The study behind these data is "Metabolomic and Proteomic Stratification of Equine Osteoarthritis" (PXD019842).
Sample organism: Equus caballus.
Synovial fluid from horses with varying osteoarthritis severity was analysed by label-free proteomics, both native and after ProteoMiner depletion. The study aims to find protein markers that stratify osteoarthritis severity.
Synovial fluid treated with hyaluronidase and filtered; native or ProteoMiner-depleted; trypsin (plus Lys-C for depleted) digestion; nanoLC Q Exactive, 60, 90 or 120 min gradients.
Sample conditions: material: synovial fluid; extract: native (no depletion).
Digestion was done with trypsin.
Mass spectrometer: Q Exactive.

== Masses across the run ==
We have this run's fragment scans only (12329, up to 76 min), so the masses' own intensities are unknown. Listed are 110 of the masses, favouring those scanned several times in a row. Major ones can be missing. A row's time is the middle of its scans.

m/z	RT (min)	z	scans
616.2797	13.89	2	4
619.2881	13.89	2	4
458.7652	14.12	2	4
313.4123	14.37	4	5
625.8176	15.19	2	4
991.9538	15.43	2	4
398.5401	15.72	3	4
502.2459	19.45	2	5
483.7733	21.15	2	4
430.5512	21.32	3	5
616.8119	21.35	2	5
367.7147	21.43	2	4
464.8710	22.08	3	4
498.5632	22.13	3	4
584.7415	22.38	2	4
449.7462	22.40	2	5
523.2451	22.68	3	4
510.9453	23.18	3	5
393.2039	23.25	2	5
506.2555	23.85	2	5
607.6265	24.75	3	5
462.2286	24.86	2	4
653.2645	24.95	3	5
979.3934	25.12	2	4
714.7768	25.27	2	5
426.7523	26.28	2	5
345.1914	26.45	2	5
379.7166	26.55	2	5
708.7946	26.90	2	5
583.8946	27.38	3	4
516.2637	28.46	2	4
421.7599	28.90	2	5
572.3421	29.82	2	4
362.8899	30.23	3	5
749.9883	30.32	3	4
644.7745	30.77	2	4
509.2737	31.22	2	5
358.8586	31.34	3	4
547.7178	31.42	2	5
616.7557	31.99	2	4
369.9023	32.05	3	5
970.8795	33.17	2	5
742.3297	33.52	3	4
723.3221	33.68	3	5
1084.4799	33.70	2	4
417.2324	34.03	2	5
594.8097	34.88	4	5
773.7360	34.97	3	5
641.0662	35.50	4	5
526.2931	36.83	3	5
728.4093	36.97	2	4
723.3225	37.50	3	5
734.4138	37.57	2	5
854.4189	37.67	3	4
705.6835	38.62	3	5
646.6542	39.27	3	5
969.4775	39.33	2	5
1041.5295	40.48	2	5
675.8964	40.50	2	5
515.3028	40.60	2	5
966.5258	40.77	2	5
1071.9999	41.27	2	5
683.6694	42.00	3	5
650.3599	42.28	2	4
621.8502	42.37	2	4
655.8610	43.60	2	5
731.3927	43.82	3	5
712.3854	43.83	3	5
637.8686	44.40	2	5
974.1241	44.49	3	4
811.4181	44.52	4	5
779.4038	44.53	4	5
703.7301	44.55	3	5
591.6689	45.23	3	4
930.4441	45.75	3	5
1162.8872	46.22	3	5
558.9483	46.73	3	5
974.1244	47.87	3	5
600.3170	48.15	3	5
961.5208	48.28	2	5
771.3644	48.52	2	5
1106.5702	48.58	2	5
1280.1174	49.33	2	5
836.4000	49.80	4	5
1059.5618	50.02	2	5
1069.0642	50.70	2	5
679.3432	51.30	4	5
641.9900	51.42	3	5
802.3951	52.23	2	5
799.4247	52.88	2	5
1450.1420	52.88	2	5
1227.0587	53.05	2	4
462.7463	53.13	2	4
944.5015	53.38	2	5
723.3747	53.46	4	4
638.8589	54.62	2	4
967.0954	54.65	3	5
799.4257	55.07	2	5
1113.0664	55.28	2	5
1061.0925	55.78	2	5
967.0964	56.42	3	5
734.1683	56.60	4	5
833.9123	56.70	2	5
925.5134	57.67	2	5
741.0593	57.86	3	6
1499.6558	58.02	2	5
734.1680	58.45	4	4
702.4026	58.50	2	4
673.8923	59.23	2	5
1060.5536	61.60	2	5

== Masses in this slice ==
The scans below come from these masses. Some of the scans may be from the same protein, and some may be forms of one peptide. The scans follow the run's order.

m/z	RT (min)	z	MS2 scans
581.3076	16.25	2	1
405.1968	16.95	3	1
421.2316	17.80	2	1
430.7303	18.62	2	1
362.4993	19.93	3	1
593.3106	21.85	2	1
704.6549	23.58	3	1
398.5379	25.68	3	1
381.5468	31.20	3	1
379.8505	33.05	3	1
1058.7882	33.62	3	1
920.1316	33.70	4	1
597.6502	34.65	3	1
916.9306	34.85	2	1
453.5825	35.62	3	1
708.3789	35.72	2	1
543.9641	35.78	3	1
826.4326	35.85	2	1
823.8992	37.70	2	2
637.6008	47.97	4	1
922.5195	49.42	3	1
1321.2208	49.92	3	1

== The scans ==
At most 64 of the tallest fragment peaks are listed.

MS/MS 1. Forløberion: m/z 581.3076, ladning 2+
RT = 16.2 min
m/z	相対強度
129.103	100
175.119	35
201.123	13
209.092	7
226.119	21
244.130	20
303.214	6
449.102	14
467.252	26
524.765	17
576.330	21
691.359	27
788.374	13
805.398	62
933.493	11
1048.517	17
Putative peptide: IDKNDC(cam)LKR
Reliability: very strong
Other contenders: none close
Source protein: Complement component C9 (C9, P48770)
Interpreted peaks:
175.119: y1
201.123: a2
244.130: internal DK
303.214: y2
467.252: y7 2+
524.765: y8 2+
576.330: y4
691.359: y5
788.374: y6-NH3
805.398: y6
933.493: y7
1048.517: y8

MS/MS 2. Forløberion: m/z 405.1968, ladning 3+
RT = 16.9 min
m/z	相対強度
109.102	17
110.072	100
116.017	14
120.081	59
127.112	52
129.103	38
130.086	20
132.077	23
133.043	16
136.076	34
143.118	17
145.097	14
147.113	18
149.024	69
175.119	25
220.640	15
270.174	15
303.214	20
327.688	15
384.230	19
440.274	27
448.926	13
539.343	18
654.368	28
Putative peptide: NC(cam)DGIDVHRK
Reliability: very strong
Other contenders: none close
Source protein: Pregnancy zone protein (LOC100061763, F6REX3)
Interpreted peaks:
110.072: immonium H
129.103: y1-H2O
130.086: y1-NH3
133.043: immonium C(cam)
147.113: y1
220.640: y3 2+
270.174: y4 2+
303.214: y2
327.688: y5 2+
384.230: y6 2+
440.274: y3
539.343: y4
654.368: y5

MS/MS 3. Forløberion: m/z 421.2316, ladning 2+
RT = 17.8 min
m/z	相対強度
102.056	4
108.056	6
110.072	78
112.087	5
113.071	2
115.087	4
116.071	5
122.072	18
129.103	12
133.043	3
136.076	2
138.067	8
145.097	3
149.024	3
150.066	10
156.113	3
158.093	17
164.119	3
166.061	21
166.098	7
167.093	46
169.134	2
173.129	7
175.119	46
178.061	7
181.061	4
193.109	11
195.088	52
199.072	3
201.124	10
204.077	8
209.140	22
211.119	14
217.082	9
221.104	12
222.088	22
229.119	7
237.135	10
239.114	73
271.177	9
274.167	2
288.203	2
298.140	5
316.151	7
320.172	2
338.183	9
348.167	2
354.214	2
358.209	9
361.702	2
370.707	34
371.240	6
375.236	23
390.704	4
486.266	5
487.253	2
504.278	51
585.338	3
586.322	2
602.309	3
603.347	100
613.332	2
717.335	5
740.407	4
Putative peptide: THVESLR
Reliability: very strong
Other contenders: none close
Source protein: Apolipoprotein A-I (APOA1, A0A9L0RR06)
Interpreted peaks:
102.056: immonium E
110.072: immonium H
112.087: immonium R-NH3
158.093: y1-NH3
173.129: internal SL-CO
175.119: y1
199.072: internal ES-H2O
201.124: internal SL
209.140: internal HV-CO
211.119: a2
217.082: internal ES
221.104: b2-H2O
229.119: internal VE
237.135: internal HV
239.114: b2
271.177: y2-NH3
288.203: y2
298.140: internal VES-H2O
316.151: internal VES
320.172: b3-H2O
338.183: b3
358.209: y3-NH3
361.702: y6-H2O 2+
370.707: y6 2+
375.236: y3
486.266: y4-H2O
487.253: y4-NH3
504.278: y4
585.338: y5-H2O
586.322: y5-NH3
603.347: y5
740.407: y6

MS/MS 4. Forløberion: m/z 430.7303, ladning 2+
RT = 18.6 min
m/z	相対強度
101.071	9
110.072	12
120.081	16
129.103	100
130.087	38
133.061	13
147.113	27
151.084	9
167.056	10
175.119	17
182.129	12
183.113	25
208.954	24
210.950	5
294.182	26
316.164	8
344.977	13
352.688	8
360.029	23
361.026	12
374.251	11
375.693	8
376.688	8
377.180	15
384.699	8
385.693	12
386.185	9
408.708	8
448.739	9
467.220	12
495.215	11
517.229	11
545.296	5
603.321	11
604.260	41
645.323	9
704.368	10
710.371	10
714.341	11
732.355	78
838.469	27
Putative peptide: KSVTEFK, carrying a sodium ion in place of a proton (+21.982 Da) at an undetermined site
Reliability: strong
Other contenders: none close
Source protein: Serotransferrin (TF, P27425)
Interpreted peaks:
120.081: immonium F
129.103: y1-H2O
130.087: y1-NH3
147.113: y1
294.182: y2
645.323: y5
714.341: b6
732.355: y6

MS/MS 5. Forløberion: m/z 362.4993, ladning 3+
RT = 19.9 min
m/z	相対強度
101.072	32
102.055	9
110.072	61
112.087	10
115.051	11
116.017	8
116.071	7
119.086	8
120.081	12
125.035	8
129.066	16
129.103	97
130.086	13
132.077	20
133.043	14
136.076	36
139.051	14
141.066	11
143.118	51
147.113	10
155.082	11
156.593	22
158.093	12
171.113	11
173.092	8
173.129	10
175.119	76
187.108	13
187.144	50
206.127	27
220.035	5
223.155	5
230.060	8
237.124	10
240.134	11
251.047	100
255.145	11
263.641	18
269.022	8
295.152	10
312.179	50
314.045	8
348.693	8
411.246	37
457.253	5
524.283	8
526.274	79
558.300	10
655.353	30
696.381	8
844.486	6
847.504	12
Relative to scan 2, the neutral mass is about 128.09 Da lighter. Moved by the same mass, divided by the ion's charge: scan 2's y2 to 175.119 (y1 here), y3 to 312.179 (y2 here), y3 2+ to 156.593 (y2 2+ here), y4 to 411.246 (y3 here), y4 2+ to 206.127 (y3 2+ here).
Putative peptide: NC(cam)DGIDVHR
Reliability: very strong
Other contenders: none close
Source protein: Pregnancy zone protein (LOC100061763, F6REX3)
Interpreted peaks:
110.072: immonium H
112.087: immonium R-NH3
133.043: immonium C(cam)
156.593: y2 2+
158.093: y1-NH3
175.119: y1
206.127: y3 2+
263.641: y4 2+
295.152: y2-NH3
312.179: y2
348.693: y6 2+
411.246: y3
526.274: y4
696.381: y6

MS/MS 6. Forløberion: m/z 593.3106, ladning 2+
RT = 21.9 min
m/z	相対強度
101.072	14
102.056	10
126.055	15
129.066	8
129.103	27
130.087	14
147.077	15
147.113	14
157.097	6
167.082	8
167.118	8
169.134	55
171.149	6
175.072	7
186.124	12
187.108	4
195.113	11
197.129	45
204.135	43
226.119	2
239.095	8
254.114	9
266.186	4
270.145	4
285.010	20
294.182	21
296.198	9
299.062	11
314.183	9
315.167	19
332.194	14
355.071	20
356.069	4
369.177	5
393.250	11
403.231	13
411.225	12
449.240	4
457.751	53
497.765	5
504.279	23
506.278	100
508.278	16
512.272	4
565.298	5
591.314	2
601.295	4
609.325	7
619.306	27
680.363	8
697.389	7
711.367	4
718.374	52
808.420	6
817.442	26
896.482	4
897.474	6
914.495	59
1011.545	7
Putative peptide: SSPPVVDTAQGK
Reliability: very strong
Other contenders: none close
Source protein: Carboxylic ester hydrolase (LOC100050685, A0A9L0SFT5)
Interpreted peaks:
101.072: immonium Q
129.103: y1-H2O
130.087: y1-NH3
147.077: a2
147.113: y1
167.118: internal PP-CO
169.134: internal PV-CO
175.072: b2
186.124: y2-H2O
187.108: y2-NH3
195.113: internal PP
197.129: internal PV
204.135: y2
254.114: b3-H2O
294.182: internal PPV
296.198: internal PVV
314.183: y3-H2O
315.167: y3-NH3
332.194: y3
369.177: b4
393.250: internal PPVV
403.231: y4
411.225: internal PVVD
449.240: y9-NH3 2+
457.751: y9 2+
497.765: y10-NH3 2+
504.279: y5
506.278: y10 2+
508.278: internal PPVVD
512.272: internal PVVDT
601.295: y6-H2O
609.325: internal PPVVDT
619.306: y6
718.374: y7
817.442: y8
896.482: y9-H2O
897.474: y9-NH3
914.495: y9
1011.545: y10

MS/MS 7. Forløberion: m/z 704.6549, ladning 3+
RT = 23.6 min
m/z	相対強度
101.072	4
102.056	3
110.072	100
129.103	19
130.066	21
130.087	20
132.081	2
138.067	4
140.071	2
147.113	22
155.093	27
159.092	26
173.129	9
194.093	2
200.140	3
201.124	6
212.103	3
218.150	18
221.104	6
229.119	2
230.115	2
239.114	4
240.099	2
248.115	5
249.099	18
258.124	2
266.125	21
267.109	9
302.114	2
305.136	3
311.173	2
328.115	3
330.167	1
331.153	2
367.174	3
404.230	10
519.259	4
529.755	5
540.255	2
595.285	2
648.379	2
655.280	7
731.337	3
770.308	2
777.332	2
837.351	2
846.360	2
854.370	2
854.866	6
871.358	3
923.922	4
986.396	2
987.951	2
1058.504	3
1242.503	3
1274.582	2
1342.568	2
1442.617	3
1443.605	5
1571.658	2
Putative peptide: HQTVEQN(deam)TDGRNPDDWAK
Reliability: moderate
Other contenders: HQTVEQ(deam)NTDGRNPDDWAK, very weak
The site of the modification is ambiguous.
Source protein: Serotransferrin (TF, P27425)
Interpreted peaks, assuming the first:
101.072: immonium Q
102.056: immonium E
110.072: immonium H
129.103: y1-H2O
130.087: y1-NH3
147.113: y1
159.092: immonium W
200.140: y2-H2O
201.124: y2-NH3
212.103: internal NP
218.150: y2
229.119: internal VE
230.115: internal QT
248.115: b2-H2O
249.099: b2-NH3
258.124: internal WA
266.125: b2
302.114: internal DW
328.115: internal PDD
330.167: internal TVE
367.174: b3
404.230: y3
519.259: y4
529.755: y9 2+
595.285: b5
731.337: y6
854.866: b15 2+
923.922: y16 2+
987.951: y17 2+
1058.504: y9
1274.582: y11

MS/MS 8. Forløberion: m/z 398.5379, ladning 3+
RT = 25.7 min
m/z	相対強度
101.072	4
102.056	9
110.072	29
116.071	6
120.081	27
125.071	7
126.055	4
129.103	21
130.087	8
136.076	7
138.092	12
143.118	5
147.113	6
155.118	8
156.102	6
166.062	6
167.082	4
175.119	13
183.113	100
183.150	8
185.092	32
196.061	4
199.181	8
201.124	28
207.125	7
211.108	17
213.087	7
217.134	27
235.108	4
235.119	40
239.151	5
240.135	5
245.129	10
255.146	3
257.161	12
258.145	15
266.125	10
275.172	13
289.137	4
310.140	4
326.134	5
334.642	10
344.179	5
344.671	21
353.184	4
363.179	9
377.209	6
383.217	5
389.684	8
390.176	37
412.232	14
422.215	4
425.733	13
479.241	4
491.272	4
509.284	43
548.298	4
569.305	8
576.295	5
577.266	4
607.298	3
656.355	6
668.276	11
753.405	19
Putative peptide: EVDPPFPHQK
Reliability: very strong
Other contenders: none close
Source protein: Extracellular matrix protein 1 (ECM1, F6QYS3)
Interpreted peaks:
101.072: immonium Q
102.056: a1
110.072: immonium H
120.081: immonium F
129.103: y1-H2O
130.087: y1-NH3
138.092: y2 2+
147.113: y1
201.124: a2
211.108: b2-H2O
255.146: y4 2+
257.161: y2-H2O
258.145: y2-NH3
275.172: y2
310.140: internal DPP
326.134: b3-H2O
363.179: internal PHQ
377.209: y6 2+
412.232: y3
425.733: y7 2+
479.241: internal PFPH
491.272: y4-H2O
509.284: y4
576.295: internal PPFPH
607.298: internal PFPHQ
656.355: y5
753.405: y6

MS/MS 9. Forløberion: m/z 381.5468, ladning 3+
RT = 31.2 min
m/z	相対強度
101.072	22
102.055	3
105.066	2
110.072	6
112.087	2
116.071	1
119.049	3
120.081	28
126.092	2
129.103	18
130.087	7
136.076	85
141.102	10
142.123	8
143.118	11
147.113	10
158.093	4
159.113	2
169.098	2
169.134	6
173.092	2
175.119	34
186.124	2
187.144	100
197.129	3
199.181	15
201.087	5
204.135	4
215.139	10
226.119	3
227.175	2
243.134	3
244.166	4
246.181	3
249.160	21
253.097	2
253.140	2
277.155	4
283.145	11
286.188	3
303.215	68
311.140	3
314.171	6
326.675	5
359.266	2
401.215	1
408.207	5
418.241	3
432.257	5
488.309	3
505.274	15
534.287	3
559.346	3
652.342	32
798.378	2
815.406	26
Putative peptide: unidentified

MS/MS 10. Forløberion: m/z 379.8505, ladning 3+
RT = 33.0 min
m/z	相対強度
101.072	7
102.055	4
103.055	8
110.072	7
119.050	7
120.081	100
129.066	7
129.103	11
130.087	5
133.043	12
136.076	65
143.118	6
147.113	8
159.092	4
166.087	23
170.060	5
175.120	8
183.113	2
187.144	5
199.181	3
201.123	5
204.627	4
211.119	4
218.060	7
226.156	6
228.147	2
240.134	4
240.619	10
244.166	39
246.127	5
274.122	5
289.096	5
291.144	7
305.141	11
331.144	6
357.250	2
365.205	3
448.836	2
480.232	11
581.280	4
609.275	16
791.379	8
Putative peptide: ARHDELSYF
Reliability: very strong
Other contenders: none close
Source protein: Cystatin domain-containing protein (A0A9L0TL07)
Interpreted peaks:
102.055: immonium E
110.072: immonium H
120.081: immonium F
136.076: immonium Y
166.087: y1
183.113: internal LS-H2O
201.123: internal LS
211.119: b2-NH3
228.147: b2
240.619: b4 2+
305.141: b5 2+
365.205: b3
480.232: b4
581.280: a5
609.275: b5
791.379: b7-H2O

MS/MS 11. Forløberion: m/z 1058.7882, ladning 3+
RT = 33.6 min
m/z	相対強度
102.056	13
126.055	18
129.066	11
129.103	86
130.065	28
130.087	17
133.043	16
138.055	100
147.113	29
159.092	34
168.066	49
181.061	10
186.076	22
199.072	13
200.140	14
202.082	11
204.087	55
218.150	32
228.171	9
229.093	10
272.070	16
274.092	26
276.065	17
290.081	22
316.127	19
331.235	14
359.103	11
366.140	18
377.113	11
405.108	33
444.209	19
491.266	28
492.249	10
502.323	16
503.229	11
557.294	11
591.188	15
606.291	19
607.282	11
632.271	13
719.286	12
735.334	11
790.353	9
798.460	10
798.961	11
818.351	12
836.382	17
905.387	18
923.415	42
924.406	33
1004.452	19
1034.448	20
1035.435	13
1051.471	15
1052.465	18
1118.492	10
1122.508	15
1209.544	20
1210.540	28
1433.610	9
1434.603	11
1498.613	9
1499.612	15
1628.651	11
Putative peptide: VKC(cam)DEWSVNSGGNIEC(cam)ESAQSTEDC(cam)IAK with an M+1 precursor
Reliability: moderate
Other contenders: VKC(cam)DEWSVNSGGN(deam)IEC(cam)ESAQSTEDC(cam)IAK, very weak
Source protein: Serotransferrin (TF, P27425)
Interpreted peaks, assuming the first:
102.056: immonium E
129.103: y1-H2O
130.087: y1-NH3
133.043: immonium C(cam)
147.113: y1
159.092: immonium W
200.140: y2-H2O
202.082: internal SGG
218.150: y2
228.171: b2
229.093: internal GGN
316.127: internal NSGG
331.235: y3
359.103: internal C(cam)ES-H2O
377.113: internal C(cam)ES
405.108: internal C(cam)DE
491.266: y4
503.229: b4
591.188: internal C(cam)DEW
606.291: y5
632.271: b5
735.334: y6
790.353: a6
818.351: b6
836.382: y7
905.387: b7
923.415: y8
1004.452: b8
1034.448: y9-NH3
1051.471: y9
1118.492: b9
1122.508: y10
1209.544: y11
1210.540: y11 isotope
1433.610: b13
1434.603: b13 isotope
1498.613: y13
1499.612: y13 isotope

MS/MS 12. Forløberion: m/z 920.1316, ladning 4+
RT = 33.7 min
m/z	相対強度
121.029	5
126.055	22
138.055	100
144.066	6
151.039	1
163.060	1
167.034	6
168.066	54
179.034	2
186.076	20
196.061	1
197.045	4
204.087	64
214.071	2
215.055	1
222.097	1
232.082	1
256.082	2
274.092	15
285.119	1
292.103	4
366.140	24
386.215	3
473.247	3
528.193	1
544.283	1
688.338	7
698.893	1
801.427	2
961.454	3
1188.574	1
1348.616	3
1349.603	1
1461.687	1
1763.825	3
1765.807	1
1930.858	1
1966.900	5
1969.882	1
Putative peptide: NSTLC(cam)NLC(cam)IGSASGPGR with an N-glycan of composition HexNAc4Hex5NeuAc1 (+1913.677 Da) (unlocalised)
Reliability: strong
Other contenders: none close
Source protein: Serotransferrin (TF, P27425)
Interpreted peaks:
138.055: HexNAc fragment oxonium
144.066: HexNAc fragment oxonium
168.066: HexNAc-2H2O oxonium
186.076: HexNAc-H2O oxonium
204.087: HexNAc oxonium
274.092: NeuAc-H2O oxonium
285.119: b3-H2O
292.103: NeuAc oxonium
366.140: HexHexNAc oxonium
386.215: y4
473.247: y5
528.193: Hex2HexNAc oxonium
544.283: y6
688.338: y8
801.427: y9
961.454: y10
1188.574: y12
1348.616: y13
1461.687: y14
1763.825: Y0
1966.900: Y1

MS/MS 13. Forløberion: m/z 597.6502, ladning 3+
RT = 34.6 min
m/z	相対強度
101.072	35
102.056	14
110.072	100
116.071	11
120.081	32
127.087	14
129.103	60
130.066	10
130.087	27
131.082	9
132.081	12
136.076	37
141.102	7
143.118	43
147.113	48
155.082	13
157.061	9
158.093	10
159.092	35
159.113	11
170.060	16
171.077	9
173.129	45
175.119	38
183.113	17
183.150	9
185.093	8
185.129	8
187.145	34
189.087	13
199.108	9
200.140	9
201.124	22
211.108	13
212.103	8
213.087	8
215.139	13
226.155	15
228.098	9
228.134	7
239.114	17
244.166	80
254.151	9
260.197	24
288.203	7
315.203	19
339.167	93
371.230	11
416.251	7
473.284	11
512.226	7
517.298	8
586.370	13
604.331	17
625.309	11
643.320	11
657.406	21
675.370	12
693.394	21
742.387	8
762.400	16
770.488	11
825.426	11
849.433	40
Putative peptide: WGQGTLVTVSSASTTAPK
Reliability: very strong
Other contenders: none close
Source protein: Immunoglobulin heavy constant mu (IGHM, A0A5F5PLA4)
Interpreted peaks:
101.072: immonium Q
129.103: y1-H2O
130.087: y1-NH3
147.113: y1
159.092: immonium W
226.155: y2-H2O
244.166: y2
315.203: y3
371.230: internal GTLV
416.251: y4
512.226: b5-H2O
517.298: y5
604.331: y6
625.309: b6-H2O
643.320: b6
675.370: y7
742.387: b7
762.400: y8
825.426: b8-H2O
849.433: y9

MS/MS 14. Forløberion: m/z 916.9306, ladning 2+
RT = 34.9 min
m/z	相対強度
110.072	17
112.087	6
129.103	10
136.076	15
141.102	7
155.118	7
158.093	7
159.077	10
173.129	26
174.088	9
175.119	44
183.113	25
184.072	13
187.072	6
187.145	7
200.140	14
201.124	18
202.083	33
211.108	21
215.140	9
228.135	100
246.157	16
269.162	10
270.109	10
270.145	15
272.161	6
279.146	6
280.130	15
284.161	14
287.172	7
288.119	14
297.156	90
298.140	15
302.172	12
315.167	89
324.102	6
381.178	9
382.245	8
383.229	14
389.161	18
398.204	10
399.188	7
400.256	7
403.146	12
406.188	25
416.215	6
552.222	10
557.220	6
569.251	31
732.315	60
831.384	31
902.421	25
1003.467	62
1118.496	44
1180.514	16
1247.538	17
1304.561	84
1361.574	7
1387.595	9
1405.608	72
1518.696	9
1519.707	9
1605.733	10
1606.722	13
Putative peptide: LNSLTGEDTAVYYC(cam)AR
Reliability: very strong
Other contenders: none close
Source protein: Immunoglobulin heavy constant mu (IGHM, A0A5F5PLA4)
Interpreted peaks:
112.087: immonium R-NH3
136.076: immonium Y
158.093: y1-NH3
159.077: internal TG
173.129: internal SL-CO
174.088: internal NS-CO
175.119: y1
183.113: internal SL-H2O
184.072: internal NS-H2O
187.072: internal GE
187.145: internal LT-CO
200.140: a2
201.124: internal SL
202.083: internal NS
211.108: b2-NH3
215.140: internal LT
228.135: b2
246.157: y2
270.109: internal TGE-H2O
272.161: internal LTG
284.161: internal SLT-H2O
287.172: a3
288.119: internal TGE
297.156: b3-H2O
298.140: b3-NH3
302.172: internal SLT
315.167: b3
324.102: internal YC(cam)
389.161: y3-NH3
403.146: internal TGED
406.188: y3
416.215: internal NSLT
552.222: y4-NH3
569.251: y4
732.315: y5
831.384: y6
902.421: y7
1003.467: y8
1118.496: y9
1247.538: y10
1304.561: y11
1387.595: y12-H2O
1405.608: y12
1518.696: y13
1519.707: y13 isotope
1605.733: y14

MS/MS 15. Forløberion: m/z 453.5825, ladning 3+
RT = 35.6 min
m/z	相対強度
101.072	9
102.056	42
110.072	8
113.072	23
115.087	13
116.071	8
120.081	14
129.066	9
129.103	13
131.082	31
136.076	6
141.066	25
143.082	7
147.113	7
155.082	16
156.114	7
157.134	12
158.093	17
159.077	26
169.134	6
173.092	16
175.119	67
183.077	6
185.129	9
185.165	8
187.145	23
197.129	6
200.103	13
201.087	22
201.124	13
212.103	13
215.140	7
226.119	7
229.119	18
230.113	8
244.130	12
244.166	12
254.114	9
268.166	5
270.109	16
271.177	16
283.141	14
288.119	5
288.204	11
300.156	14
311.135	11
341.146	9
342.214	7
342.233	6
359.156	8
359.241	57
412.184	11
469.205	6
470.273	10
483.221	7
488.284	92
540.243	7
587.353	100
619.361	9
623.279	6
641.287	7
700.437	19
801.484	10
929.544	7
Putative peptide: GTEAAGATIVEAIR
Reliability: very strong
Other contenders: none close
Source protein: Serpin family A member 1 (SERPINA1, F7CYP1)
Interpreted peaks:
101.072: internal AG-CO
102.056: immonium E
115.087: internal AA-CO
129.066: internal AG
131.082: a2
141.066: b2-H2O
143.082: internal AA
155.082: internal AT-H2O
157.134: internal AI-CO
158.093: y1-NH3
159.077: b2
173.092: internal AT
175.119: y1
183.077: internal EA-H2O
185.129: internal AI
187.145: internal TI-CO
197.129: internal TI-H2O
200.103: internal AAG
201.087: internal EA
201.124: internal VE-CO
212.103: internal GAT-H2O
215.140: internal TI
229.119: internal VE
230.113: internal GAT
270.109: b3-H2O
271.177: y2-NH3
288.119: b3
288.204: y2
300.156: internal VEA
341.146: b4-H2O
342.214: y3-NH3
359.156: b4
359.241: y3
412.184: b5-H2O
469.205: b6-H2O
470.273: y4-H2O
488.284: y4
540.243: b7-H2O
587.353: y5
641.287: b8-H2O
700.437: y6
801.484: y7
929.544: y9

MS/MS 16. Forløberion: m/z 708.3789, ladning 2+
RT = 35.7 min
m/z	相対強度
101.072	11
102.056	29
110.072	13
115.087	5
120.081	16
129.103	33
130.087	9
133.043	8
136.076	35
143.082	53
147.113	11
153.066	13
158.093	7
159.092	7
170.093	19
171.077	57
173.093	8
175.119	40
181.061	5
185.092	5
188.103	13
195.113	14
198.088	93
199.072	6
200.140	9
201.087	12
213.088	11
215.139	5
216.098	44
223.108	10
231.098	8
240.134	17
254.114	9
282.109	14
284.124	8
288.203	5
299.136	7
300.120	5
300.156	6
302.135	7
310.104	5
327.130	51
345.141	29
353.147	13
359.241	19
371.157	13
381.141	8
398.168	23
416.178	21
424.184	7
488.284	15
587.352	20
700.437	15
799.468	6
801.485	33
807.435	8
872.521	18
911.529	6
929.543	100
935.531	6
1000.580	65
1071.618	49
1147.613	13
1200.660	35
Relative to scan 15, the neutral mass is about 57.02 Da heavier. Recurring here: scan 15's y1, y2, y3, y4, y5, y6, y7 and y9. Moved by the same mass: scan 15's b2 to 216.098, b3 to 345.141, b4 to 416.178.
Putative peptide: (cam)-GTEAAGATIVEAIR
Reliability: moderate
Other contenders: none close
Source protein: Serpin family A member 1 (SERPINA1, F7CYP1), if the peptide is right
Interpreted peaks:
102.056: immonium E
115.087: internal AA-CO
143.082: internal AA
158.093: y1-NH3
173.093: internal AT
175.119: y1
188.103: a2
198.088: b2-H2O
201.087: internal EA
213.088: internal TE-H2O
215.139: internal TI
216.098: b2
231.098: internal TE
284.124: internal TEA-H2O
288.203: y2
300.156: internal VEA
302.135: internal TEA
327.130: b3-H2O
345.141: b3
359.241: y3
398.168: b4-H2O
416.178: b4
488.284: y4
587.352: y5
700.437: y6
801.485: y7
872.521: y8
911.529: y9-H2O
929.543: y9
1000.580: y10
1071.618: y11
1200.660: y12

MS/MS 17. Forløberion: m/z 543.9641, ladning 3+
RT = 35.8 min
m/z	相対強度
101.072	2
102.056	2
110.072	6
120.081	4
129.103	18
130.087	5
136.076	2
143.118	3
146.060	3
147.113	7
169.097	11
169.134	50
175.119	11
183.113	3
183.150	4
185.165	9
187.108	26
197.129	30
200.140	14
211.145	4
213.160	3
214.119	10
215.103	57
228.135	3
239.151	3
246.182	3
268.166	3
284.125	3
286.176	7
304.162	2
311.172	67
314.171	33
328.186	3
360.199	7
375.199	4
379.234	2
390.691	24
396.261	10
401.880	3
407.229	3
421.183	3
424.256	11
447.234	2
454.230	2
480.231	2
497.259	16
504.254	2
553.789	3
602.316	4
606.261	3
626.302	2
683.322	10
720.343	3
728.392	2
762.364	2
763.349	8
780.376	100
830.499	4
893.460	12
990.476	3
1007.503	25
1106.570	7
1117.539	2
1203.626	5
Putative peptide: VDVLPVNLPGEHGQR
Reliability: very strong
Other contenders: none close
Source protein: Fibronectin (FN1, Q28377)
Interpreted peaks:
101.072: immonium Q
102.056: immonium E
110.072: immonium H
169.134: internal PV-CO
175.119: y1
183.150: internal LP-CO
185.165: internal VL-CO
187.108: a2
197.129: internal PV
200.140: internal NL-CO
211.145: internal LP
213.160: internal VL
214.119: internal VN
215.103: b2
228.135: internal NL
268.166: internal LPG
284.125: internal PGE
286.176: a3
311.172: internal PVN
314.171: b3
328.186: internal DVL
360.199: y3
390.691: y7 2+
421.183: internal PGEH
424.256: internal LPVN
447.234: y8 2+
480.231: y4-NH3
497.259: y4
504.254: y9 2+
553.789: y10 2+
602.316: y11 2+
606.261: internal PGEHGQ
626.302: y5
683.322: y6
762.364: y7-H2O
763.349: y7-NH3
780.376: y7
893.460: y8
990.476: y9-NH3
1007.503: y9
1106.570: y10
1203.626: y11

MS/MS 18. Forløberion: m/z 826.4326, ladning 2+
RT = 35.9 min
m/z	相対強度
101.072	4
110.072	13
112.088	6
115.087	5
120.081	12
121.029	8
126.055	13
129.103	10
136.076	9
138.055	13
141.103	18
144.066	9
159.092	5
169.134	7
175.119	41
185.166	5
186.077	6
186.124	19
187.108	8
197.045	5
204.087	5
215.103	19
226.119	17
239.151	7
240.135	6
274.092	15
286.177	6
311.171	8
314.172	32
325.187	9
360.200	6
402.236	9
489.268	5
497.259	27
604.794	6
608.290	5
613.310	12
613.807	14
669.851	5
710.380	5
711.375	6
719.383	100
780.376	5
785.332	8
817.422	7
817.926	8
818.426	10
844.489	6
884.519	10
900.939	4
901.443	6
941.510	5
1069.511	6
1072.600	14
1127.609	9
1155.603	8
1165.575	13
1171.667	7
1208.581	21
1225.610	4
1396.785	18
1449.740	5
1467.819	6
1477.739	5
Putative peptide: VDVLPVNLPGEHGQR with a sodium ion in place of a proton (+21.982 Da) (unlocalised)
Reliability: weak
Other contenders: none close
Source protein: Fibronectin (FN1, Q28377), if the peptide is right
Interpreted peaks:
101.072: immonium Q
110.072: immonium H
112.088: immonium R-NH3
175.119: y1
187.108: a2
215.103: b2
286.177: a3
311.171: internal PVN
314.172: b3
325.187: internal NLP
360.200: y3
497.259: y4
604.794: y11-NH3 2+
613.310: y11 2+
613.807: y11 2+ isotope
669.851: y12 2+
710.380: y13-H2O 2+
719.383: y13 2+
785.332: y7-NH3
817.422: prec-H2O 2+
817.926: prec-NH3 2+
818.426: prec-NH3 2+ isotope
1127.609: a11
1155.603: b11
1208.581: y11-NH3
1225.610: y11
1449.740: a14
1477.739: b14

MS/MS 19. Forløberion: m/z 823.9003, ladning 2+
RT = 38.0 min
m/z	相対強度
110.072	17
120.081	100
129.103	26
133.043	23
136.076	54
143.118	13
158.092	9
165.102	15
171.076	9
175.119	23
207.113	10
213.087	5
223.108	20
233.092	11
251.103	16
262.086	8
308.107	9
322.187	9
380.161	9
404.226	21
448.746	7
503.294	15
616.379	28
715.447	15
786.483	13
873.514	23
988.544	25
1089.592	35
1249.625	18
Putative peptide: YSFC(cam)TDSAVLVQTR
Reliability: very strong
Other contenders: none close
Source protein: Fibronectin (FN1, Q28377)
Interpreted peaks:
120.081: immonium F
133.043: immonium C(cam)
136.076: immonium Y
158.092: y1-NH3
175.119: y1
223.108: a2
233.092: b2-H2O
251.103: b2
262.086: internal C(cam)T
308.107: internal FC(cam)
380.161: b3-H2O
404.226: y3
503.294: y4
616.379: y5
715.447: y6
786.483: y7
873.514: y8
988.544: y9
1089.592: y10
1249.625: y11

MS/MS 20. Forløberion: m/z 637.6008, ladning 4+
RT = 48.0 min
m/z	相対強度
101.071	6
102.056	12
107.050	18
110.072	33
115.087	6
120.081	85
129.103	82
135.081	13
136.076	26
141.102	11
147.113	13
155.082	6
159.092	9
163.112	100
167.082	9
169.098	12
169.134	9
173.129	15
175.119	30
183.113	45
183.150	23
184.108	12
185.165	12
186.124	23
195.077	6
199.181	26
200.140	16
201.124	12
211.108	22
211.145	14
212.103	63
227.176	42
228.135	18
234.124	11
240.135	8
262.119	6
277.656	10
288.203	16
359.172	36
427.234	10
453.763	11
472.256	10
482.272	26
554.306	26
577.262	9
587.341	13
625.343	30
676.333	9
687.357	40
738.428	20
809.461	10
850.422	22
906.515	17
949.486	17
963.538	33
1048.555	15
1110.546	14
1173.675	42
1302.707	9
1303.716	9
Putative peptide: LNPNFLVDFGKEPLGPALAHEIR
Reliability: very strong
Other contenders: none close
Source protein: Methanethiol oxidase (SELENBP1, F7CI32)
Interpreted peaks:
102.056: immonium E
110.072: immonium H
120.081: immonium F
175.119: y1
200.140: a2
211.108: b2-NH3
228.135: b2
277.656: y4 2+
288.203: y2
359.172: internal PNF
453.763: y8 2+
472.256: internal PNFL
482.272: y9 2+
554.306: y4
587.341: y11 2+
625.343: y5
738.428: y6
809.461: y7
906.515: y8
963.538: y9
1173.675: y11
1302.707: y12
1303.716: y12 isotope

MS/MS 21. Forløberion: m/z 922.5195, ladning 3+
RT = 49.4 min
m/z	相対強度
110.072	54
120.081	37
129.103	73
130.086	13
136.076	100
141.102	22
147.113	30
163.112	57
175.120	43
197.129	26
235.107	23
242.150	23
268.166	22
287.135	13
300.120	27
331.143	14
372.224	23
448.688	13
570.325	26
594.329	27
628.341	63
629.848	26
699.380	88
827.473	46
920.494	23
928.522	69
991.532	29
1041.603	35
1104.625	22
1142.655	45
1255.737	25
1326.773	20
Putative peptide: ASAGLLGAHAAAITAYALTLTKAPENLR
Reliability: very strong
Other contenders: none close
Source protein: C4a anaphylatoxin (LOC100059239, A0A9L0R7H5)
Interpreted peaks:
110.072: immonium H
136.076: immonium Y
175.120: y1
235.107: internal AY
242.150: internal AGL
287.135: b4
570.325: b7
594.329: b14-H2O 2+
628.341: y5
629.848: b15-H2O 2+
699.380: y6
827.473: y7
920.494: b11
928.522: y8
991.532: b12
1041.603: y9
1104.625: b13
1142.655: y10
1255.737: y11
1326.773: y12

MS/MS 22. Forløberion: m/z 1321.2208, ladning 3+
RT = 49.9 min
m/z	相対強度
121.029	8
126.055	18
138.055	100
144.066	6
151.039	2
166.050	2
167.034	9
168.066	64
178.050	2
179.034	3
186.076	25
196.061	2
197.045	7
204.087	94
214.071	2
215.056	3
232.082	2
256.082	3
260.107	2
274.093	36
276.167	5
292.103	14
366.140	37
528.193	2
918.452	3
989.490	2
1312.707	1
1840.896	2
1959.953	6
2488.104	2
Putative peptide: no peptide assigned

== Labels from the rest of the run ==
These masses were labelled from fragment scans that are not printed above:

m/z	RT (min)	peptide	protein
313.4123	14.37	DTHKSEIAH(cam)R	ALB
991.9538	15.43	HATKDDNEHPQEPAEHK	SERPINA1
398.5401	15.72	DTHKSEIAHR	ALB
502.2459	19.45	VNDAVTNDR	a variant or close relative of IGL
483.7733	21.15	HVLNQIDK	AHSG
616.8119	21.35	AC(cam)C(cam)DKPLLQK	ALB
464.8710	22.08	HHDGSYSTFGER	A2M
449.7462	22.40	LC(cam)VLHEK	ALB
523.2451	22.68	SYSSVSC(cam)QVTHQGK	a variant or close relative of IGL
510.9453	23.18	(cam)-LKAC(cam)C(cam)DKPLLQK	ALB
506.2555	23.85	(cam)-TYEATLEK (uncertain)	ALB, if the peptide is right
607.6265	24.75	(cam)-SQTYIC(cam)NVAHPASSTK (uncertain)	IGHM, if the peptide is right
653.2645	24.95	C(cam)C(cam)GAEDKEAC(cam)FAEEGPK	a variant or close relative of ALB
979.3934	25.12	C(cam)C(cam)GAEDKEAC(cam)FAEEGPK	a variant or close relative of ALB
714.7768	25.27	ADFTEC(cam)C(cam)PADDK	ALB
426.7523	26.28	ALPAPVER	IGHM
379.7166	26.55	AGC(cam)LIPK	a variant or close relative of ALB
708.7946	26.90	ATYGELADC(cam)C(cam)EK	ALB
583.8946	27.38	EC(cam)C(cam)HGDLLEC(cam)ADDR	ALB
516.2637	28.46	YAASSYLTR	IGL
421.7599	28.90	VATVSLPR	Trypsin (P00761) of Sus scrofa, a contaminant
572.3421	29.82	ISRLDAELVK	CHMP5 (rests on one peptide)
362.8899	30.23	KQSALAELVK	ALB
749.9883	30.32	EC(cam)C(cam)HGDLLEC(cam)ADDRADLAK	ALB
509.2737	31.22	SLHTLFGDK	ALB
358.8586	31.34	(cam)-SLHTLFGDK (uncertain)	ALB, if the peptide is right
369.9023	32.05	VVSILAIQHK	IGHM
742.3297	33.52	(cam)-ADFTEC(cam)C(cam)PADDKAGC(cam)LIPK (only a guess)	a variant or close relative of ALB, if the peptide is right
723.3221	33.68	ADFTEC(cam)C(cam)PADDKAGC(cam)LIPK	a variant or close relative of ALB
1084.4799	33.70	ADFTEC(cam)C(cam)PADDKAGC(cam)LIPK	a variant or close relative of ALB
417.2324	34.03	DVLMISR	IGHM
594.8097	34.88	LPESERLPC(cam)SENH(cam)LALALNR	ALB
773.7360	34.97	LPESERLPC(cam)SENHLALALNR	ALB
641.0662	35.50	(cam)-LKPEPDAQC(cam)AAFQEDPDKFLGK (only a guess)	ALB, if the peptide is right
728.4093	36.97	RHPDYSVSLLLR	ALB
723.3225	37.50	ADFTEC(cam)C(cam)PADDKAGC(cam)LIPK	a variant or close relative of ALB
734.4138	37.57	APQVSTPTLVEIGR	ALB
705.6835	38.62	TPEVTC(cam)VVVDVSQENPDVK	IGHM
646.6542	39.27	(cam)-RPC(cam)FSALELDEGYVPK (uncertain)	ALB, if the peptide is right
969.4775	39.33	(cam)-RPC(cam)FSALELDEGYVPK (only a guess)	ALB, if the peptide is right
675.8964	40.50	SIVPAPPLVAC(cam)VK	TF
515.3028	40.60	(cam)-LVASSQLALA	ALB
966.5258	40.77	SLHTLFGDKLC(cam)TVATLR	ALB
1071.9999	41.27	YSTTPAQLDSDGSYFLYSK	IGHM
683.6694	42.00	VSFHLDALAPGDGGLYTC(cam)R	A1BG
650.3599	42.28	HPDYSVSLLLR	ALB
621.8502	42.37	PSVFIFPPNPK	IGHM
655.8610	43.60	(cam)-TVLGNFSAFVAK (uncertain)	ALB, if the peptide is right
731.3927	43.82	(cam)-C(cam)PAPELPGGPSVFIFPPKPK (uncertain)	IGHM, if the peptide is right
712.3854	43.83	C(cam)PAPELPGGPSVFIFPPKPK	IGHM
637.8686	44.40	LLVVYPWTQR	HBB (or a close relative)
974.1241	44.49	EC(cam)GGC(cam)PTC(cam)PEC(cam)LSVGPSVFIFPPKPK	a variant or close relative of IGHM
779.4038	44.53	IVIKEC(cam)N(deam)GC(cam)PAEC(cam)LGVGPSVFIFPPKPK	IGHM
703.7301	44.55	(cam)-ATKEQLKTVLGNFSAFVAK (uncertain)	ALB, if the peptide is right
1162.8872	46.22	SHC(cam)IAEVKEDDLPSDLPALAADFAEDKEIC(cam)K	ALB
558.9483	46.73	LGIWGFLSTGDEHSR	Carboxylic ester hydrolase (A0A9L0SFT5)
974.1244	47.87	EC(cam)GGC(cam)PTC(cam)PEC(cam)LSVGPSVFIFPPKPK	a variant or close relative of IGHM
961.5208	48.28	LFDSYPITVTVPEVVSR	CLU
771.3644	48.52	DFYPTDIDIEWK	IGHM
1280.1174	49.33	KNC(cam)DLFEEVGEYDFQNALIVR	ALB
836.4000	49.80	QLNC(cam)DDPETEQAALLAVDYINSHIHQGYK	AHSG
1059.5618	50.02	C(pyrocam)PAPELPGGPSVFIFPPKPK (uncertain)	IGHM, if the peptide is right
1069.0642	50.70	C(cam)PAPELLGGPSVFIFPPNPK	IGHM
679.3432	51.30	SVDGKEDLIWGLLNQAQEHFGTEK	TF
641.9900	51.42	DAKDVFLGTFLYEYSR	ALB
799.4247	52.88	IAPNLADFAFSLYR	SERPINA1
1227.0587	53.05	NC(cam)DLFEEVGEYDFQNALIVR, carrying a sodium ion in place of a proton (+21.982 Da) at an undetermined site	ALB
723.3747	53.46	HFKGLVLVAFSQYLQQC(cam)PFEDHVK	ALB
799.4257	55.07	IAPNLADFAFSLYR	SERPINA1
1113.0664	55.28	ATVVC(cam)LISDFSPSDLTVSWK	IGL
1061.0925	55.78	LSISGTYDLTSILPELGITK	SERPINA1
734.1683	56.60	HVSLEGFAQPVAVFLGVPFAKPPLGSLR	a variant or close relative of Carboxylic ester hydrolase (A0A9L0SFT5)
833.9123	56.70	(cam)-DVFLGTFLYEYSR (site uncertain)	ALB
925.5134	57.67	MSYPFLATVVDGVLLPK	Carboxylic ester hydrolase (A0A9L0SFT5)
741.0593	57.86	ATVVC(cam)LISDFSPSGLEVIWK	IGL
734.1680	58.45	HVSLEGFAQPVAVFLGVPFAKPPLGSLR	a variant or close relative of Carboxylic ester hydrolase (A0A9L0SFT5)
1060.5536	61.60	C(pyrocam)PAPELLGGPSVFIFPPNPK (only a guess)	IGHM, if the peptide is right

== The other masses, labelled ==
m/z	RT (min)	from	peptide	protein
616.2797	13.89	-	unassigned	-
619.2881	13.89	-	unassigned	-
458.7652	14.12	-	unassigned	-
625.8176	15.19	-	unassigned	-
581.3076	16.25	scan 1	IDKNDC(cam)LKR	C9
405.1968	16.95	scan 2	NC(cam)DGIDVHRK	Pregnancy zone protein (F6REX3)
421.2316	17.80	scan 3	THVESLR	APOA1
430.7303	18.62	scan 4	KSVTEFK plus a sodium ion in place of a proton (+21.982 Da), site not determined	TF
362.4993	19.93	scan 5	NC(cam)DGIDVHR	Pregnancy zone protein (F6REX3)
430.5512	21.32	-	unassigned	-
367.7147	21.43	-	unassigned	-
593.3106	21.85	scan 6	SSPPVVDTAQGK	Carboxylic ester hydrolase (A0A9L0SFT5)
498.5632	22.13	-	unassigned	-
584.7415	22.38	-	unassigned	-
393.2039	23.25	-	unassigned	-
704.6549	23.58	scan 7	HQTVEQN(deam)TDGRNPDDWAK (site uncertain)	TF
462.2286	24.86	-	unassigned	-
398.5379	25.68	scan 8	EVDPPFPHQK	ECM1
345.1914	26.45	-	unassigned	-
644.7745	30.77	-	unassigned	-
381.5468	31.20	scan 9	unassigned	-
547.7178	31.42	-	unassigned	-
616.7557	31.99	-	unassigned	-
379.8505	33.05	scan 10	ARHDELSYF	Cystatin domain-containing protein (A0A9L0TL07)
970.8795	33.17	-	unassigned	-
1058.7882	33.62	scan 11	VKC(cam)DEWSVNSGGNIEC(cam)ESAQSTEDC(cam)IAK with an M+1 precursor (modification uncertain)	TF
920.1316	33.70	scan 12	NSTLC(cam)NLC(cam)IGSASGPGR with an N-glycan of composition HexNAc4Hex5NeuAc1 (+1913.677 Da); the site is not settled	TF
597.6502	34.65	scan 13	WGQGTLVTVSSASTTAPK	IGHM
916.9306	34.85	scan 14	LNSLTGEDTAVYYC(cam)AR	IGHM
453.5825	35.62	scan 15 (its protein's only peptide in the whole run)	GTEAAGATIVEAIR	SERPINA1 (rests on one peptide)
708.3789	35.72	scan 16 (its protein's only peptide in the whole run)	(cam)-GTEAAGATIVEAIR (uncertain)	SERPINA1, if the peptide is right (rests on one peptide)
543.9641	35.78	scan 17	VDVLPVNLPGEHGQR	FN1
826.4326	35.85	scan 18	VDVLPVNLPGEHGQR with a sodium ion in place of a proton (+21.982 Da) (unlocalised) (only a guess)	FN1, if the peptide is right
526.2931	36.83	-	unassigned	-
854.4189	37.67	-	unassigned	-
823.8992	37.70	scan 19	YSFC(cam)TDSAVLVQTR	FN1
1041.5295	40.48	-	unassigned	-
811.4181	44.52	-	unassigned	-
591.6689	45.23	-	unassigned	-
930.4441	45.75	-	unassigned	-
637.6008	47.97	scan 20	LNPNFLVDFGKEPLGPALAHEIR	SELENBP1
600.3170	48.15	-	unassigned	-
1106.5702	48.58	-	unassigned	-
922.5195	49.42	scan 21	ASAGLLGAHAAAITAYALTLTKAPENLR	C4a anaphylatoxin (A0A9L0R7H5)
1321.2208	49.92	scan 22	unassigned	-
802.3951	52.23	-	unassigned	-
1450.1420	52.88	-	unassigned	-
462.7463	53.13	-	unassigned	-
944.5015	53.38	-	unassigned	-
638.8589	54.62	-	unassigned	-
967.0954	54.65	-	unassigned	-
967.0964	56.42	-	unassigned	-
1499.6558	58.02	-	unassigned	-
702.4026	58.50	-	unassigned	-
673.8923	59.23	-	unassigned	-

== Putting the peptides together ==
- Scans 2 and 5: 2 peptides of Pregnancy zone protein (LOC100061763, F6REX3). These scans cover residues 1357-1366 of its 1477 residues.
- Scans 4, 7, 11 and 12: 4 peptides of Serotransferrin (TF, P27425). These scans cover residues 374-401, 515-531, 562-579 and 596-602 of its 706 residues.
- Scans 13 and 14: 2 peptides of Immunoglobulin heavy constant mu (IGHM, A0A5F5PLA4). These scans cover residues 101-116 and 120-137 of its 525 residues.
- Scans 17 and 19: 2 peptides of Fibronectin (FN1, Q28377). These scans cover residues 398-411 and 939-953 of its 2477 residues. Scan 18 may belong here too.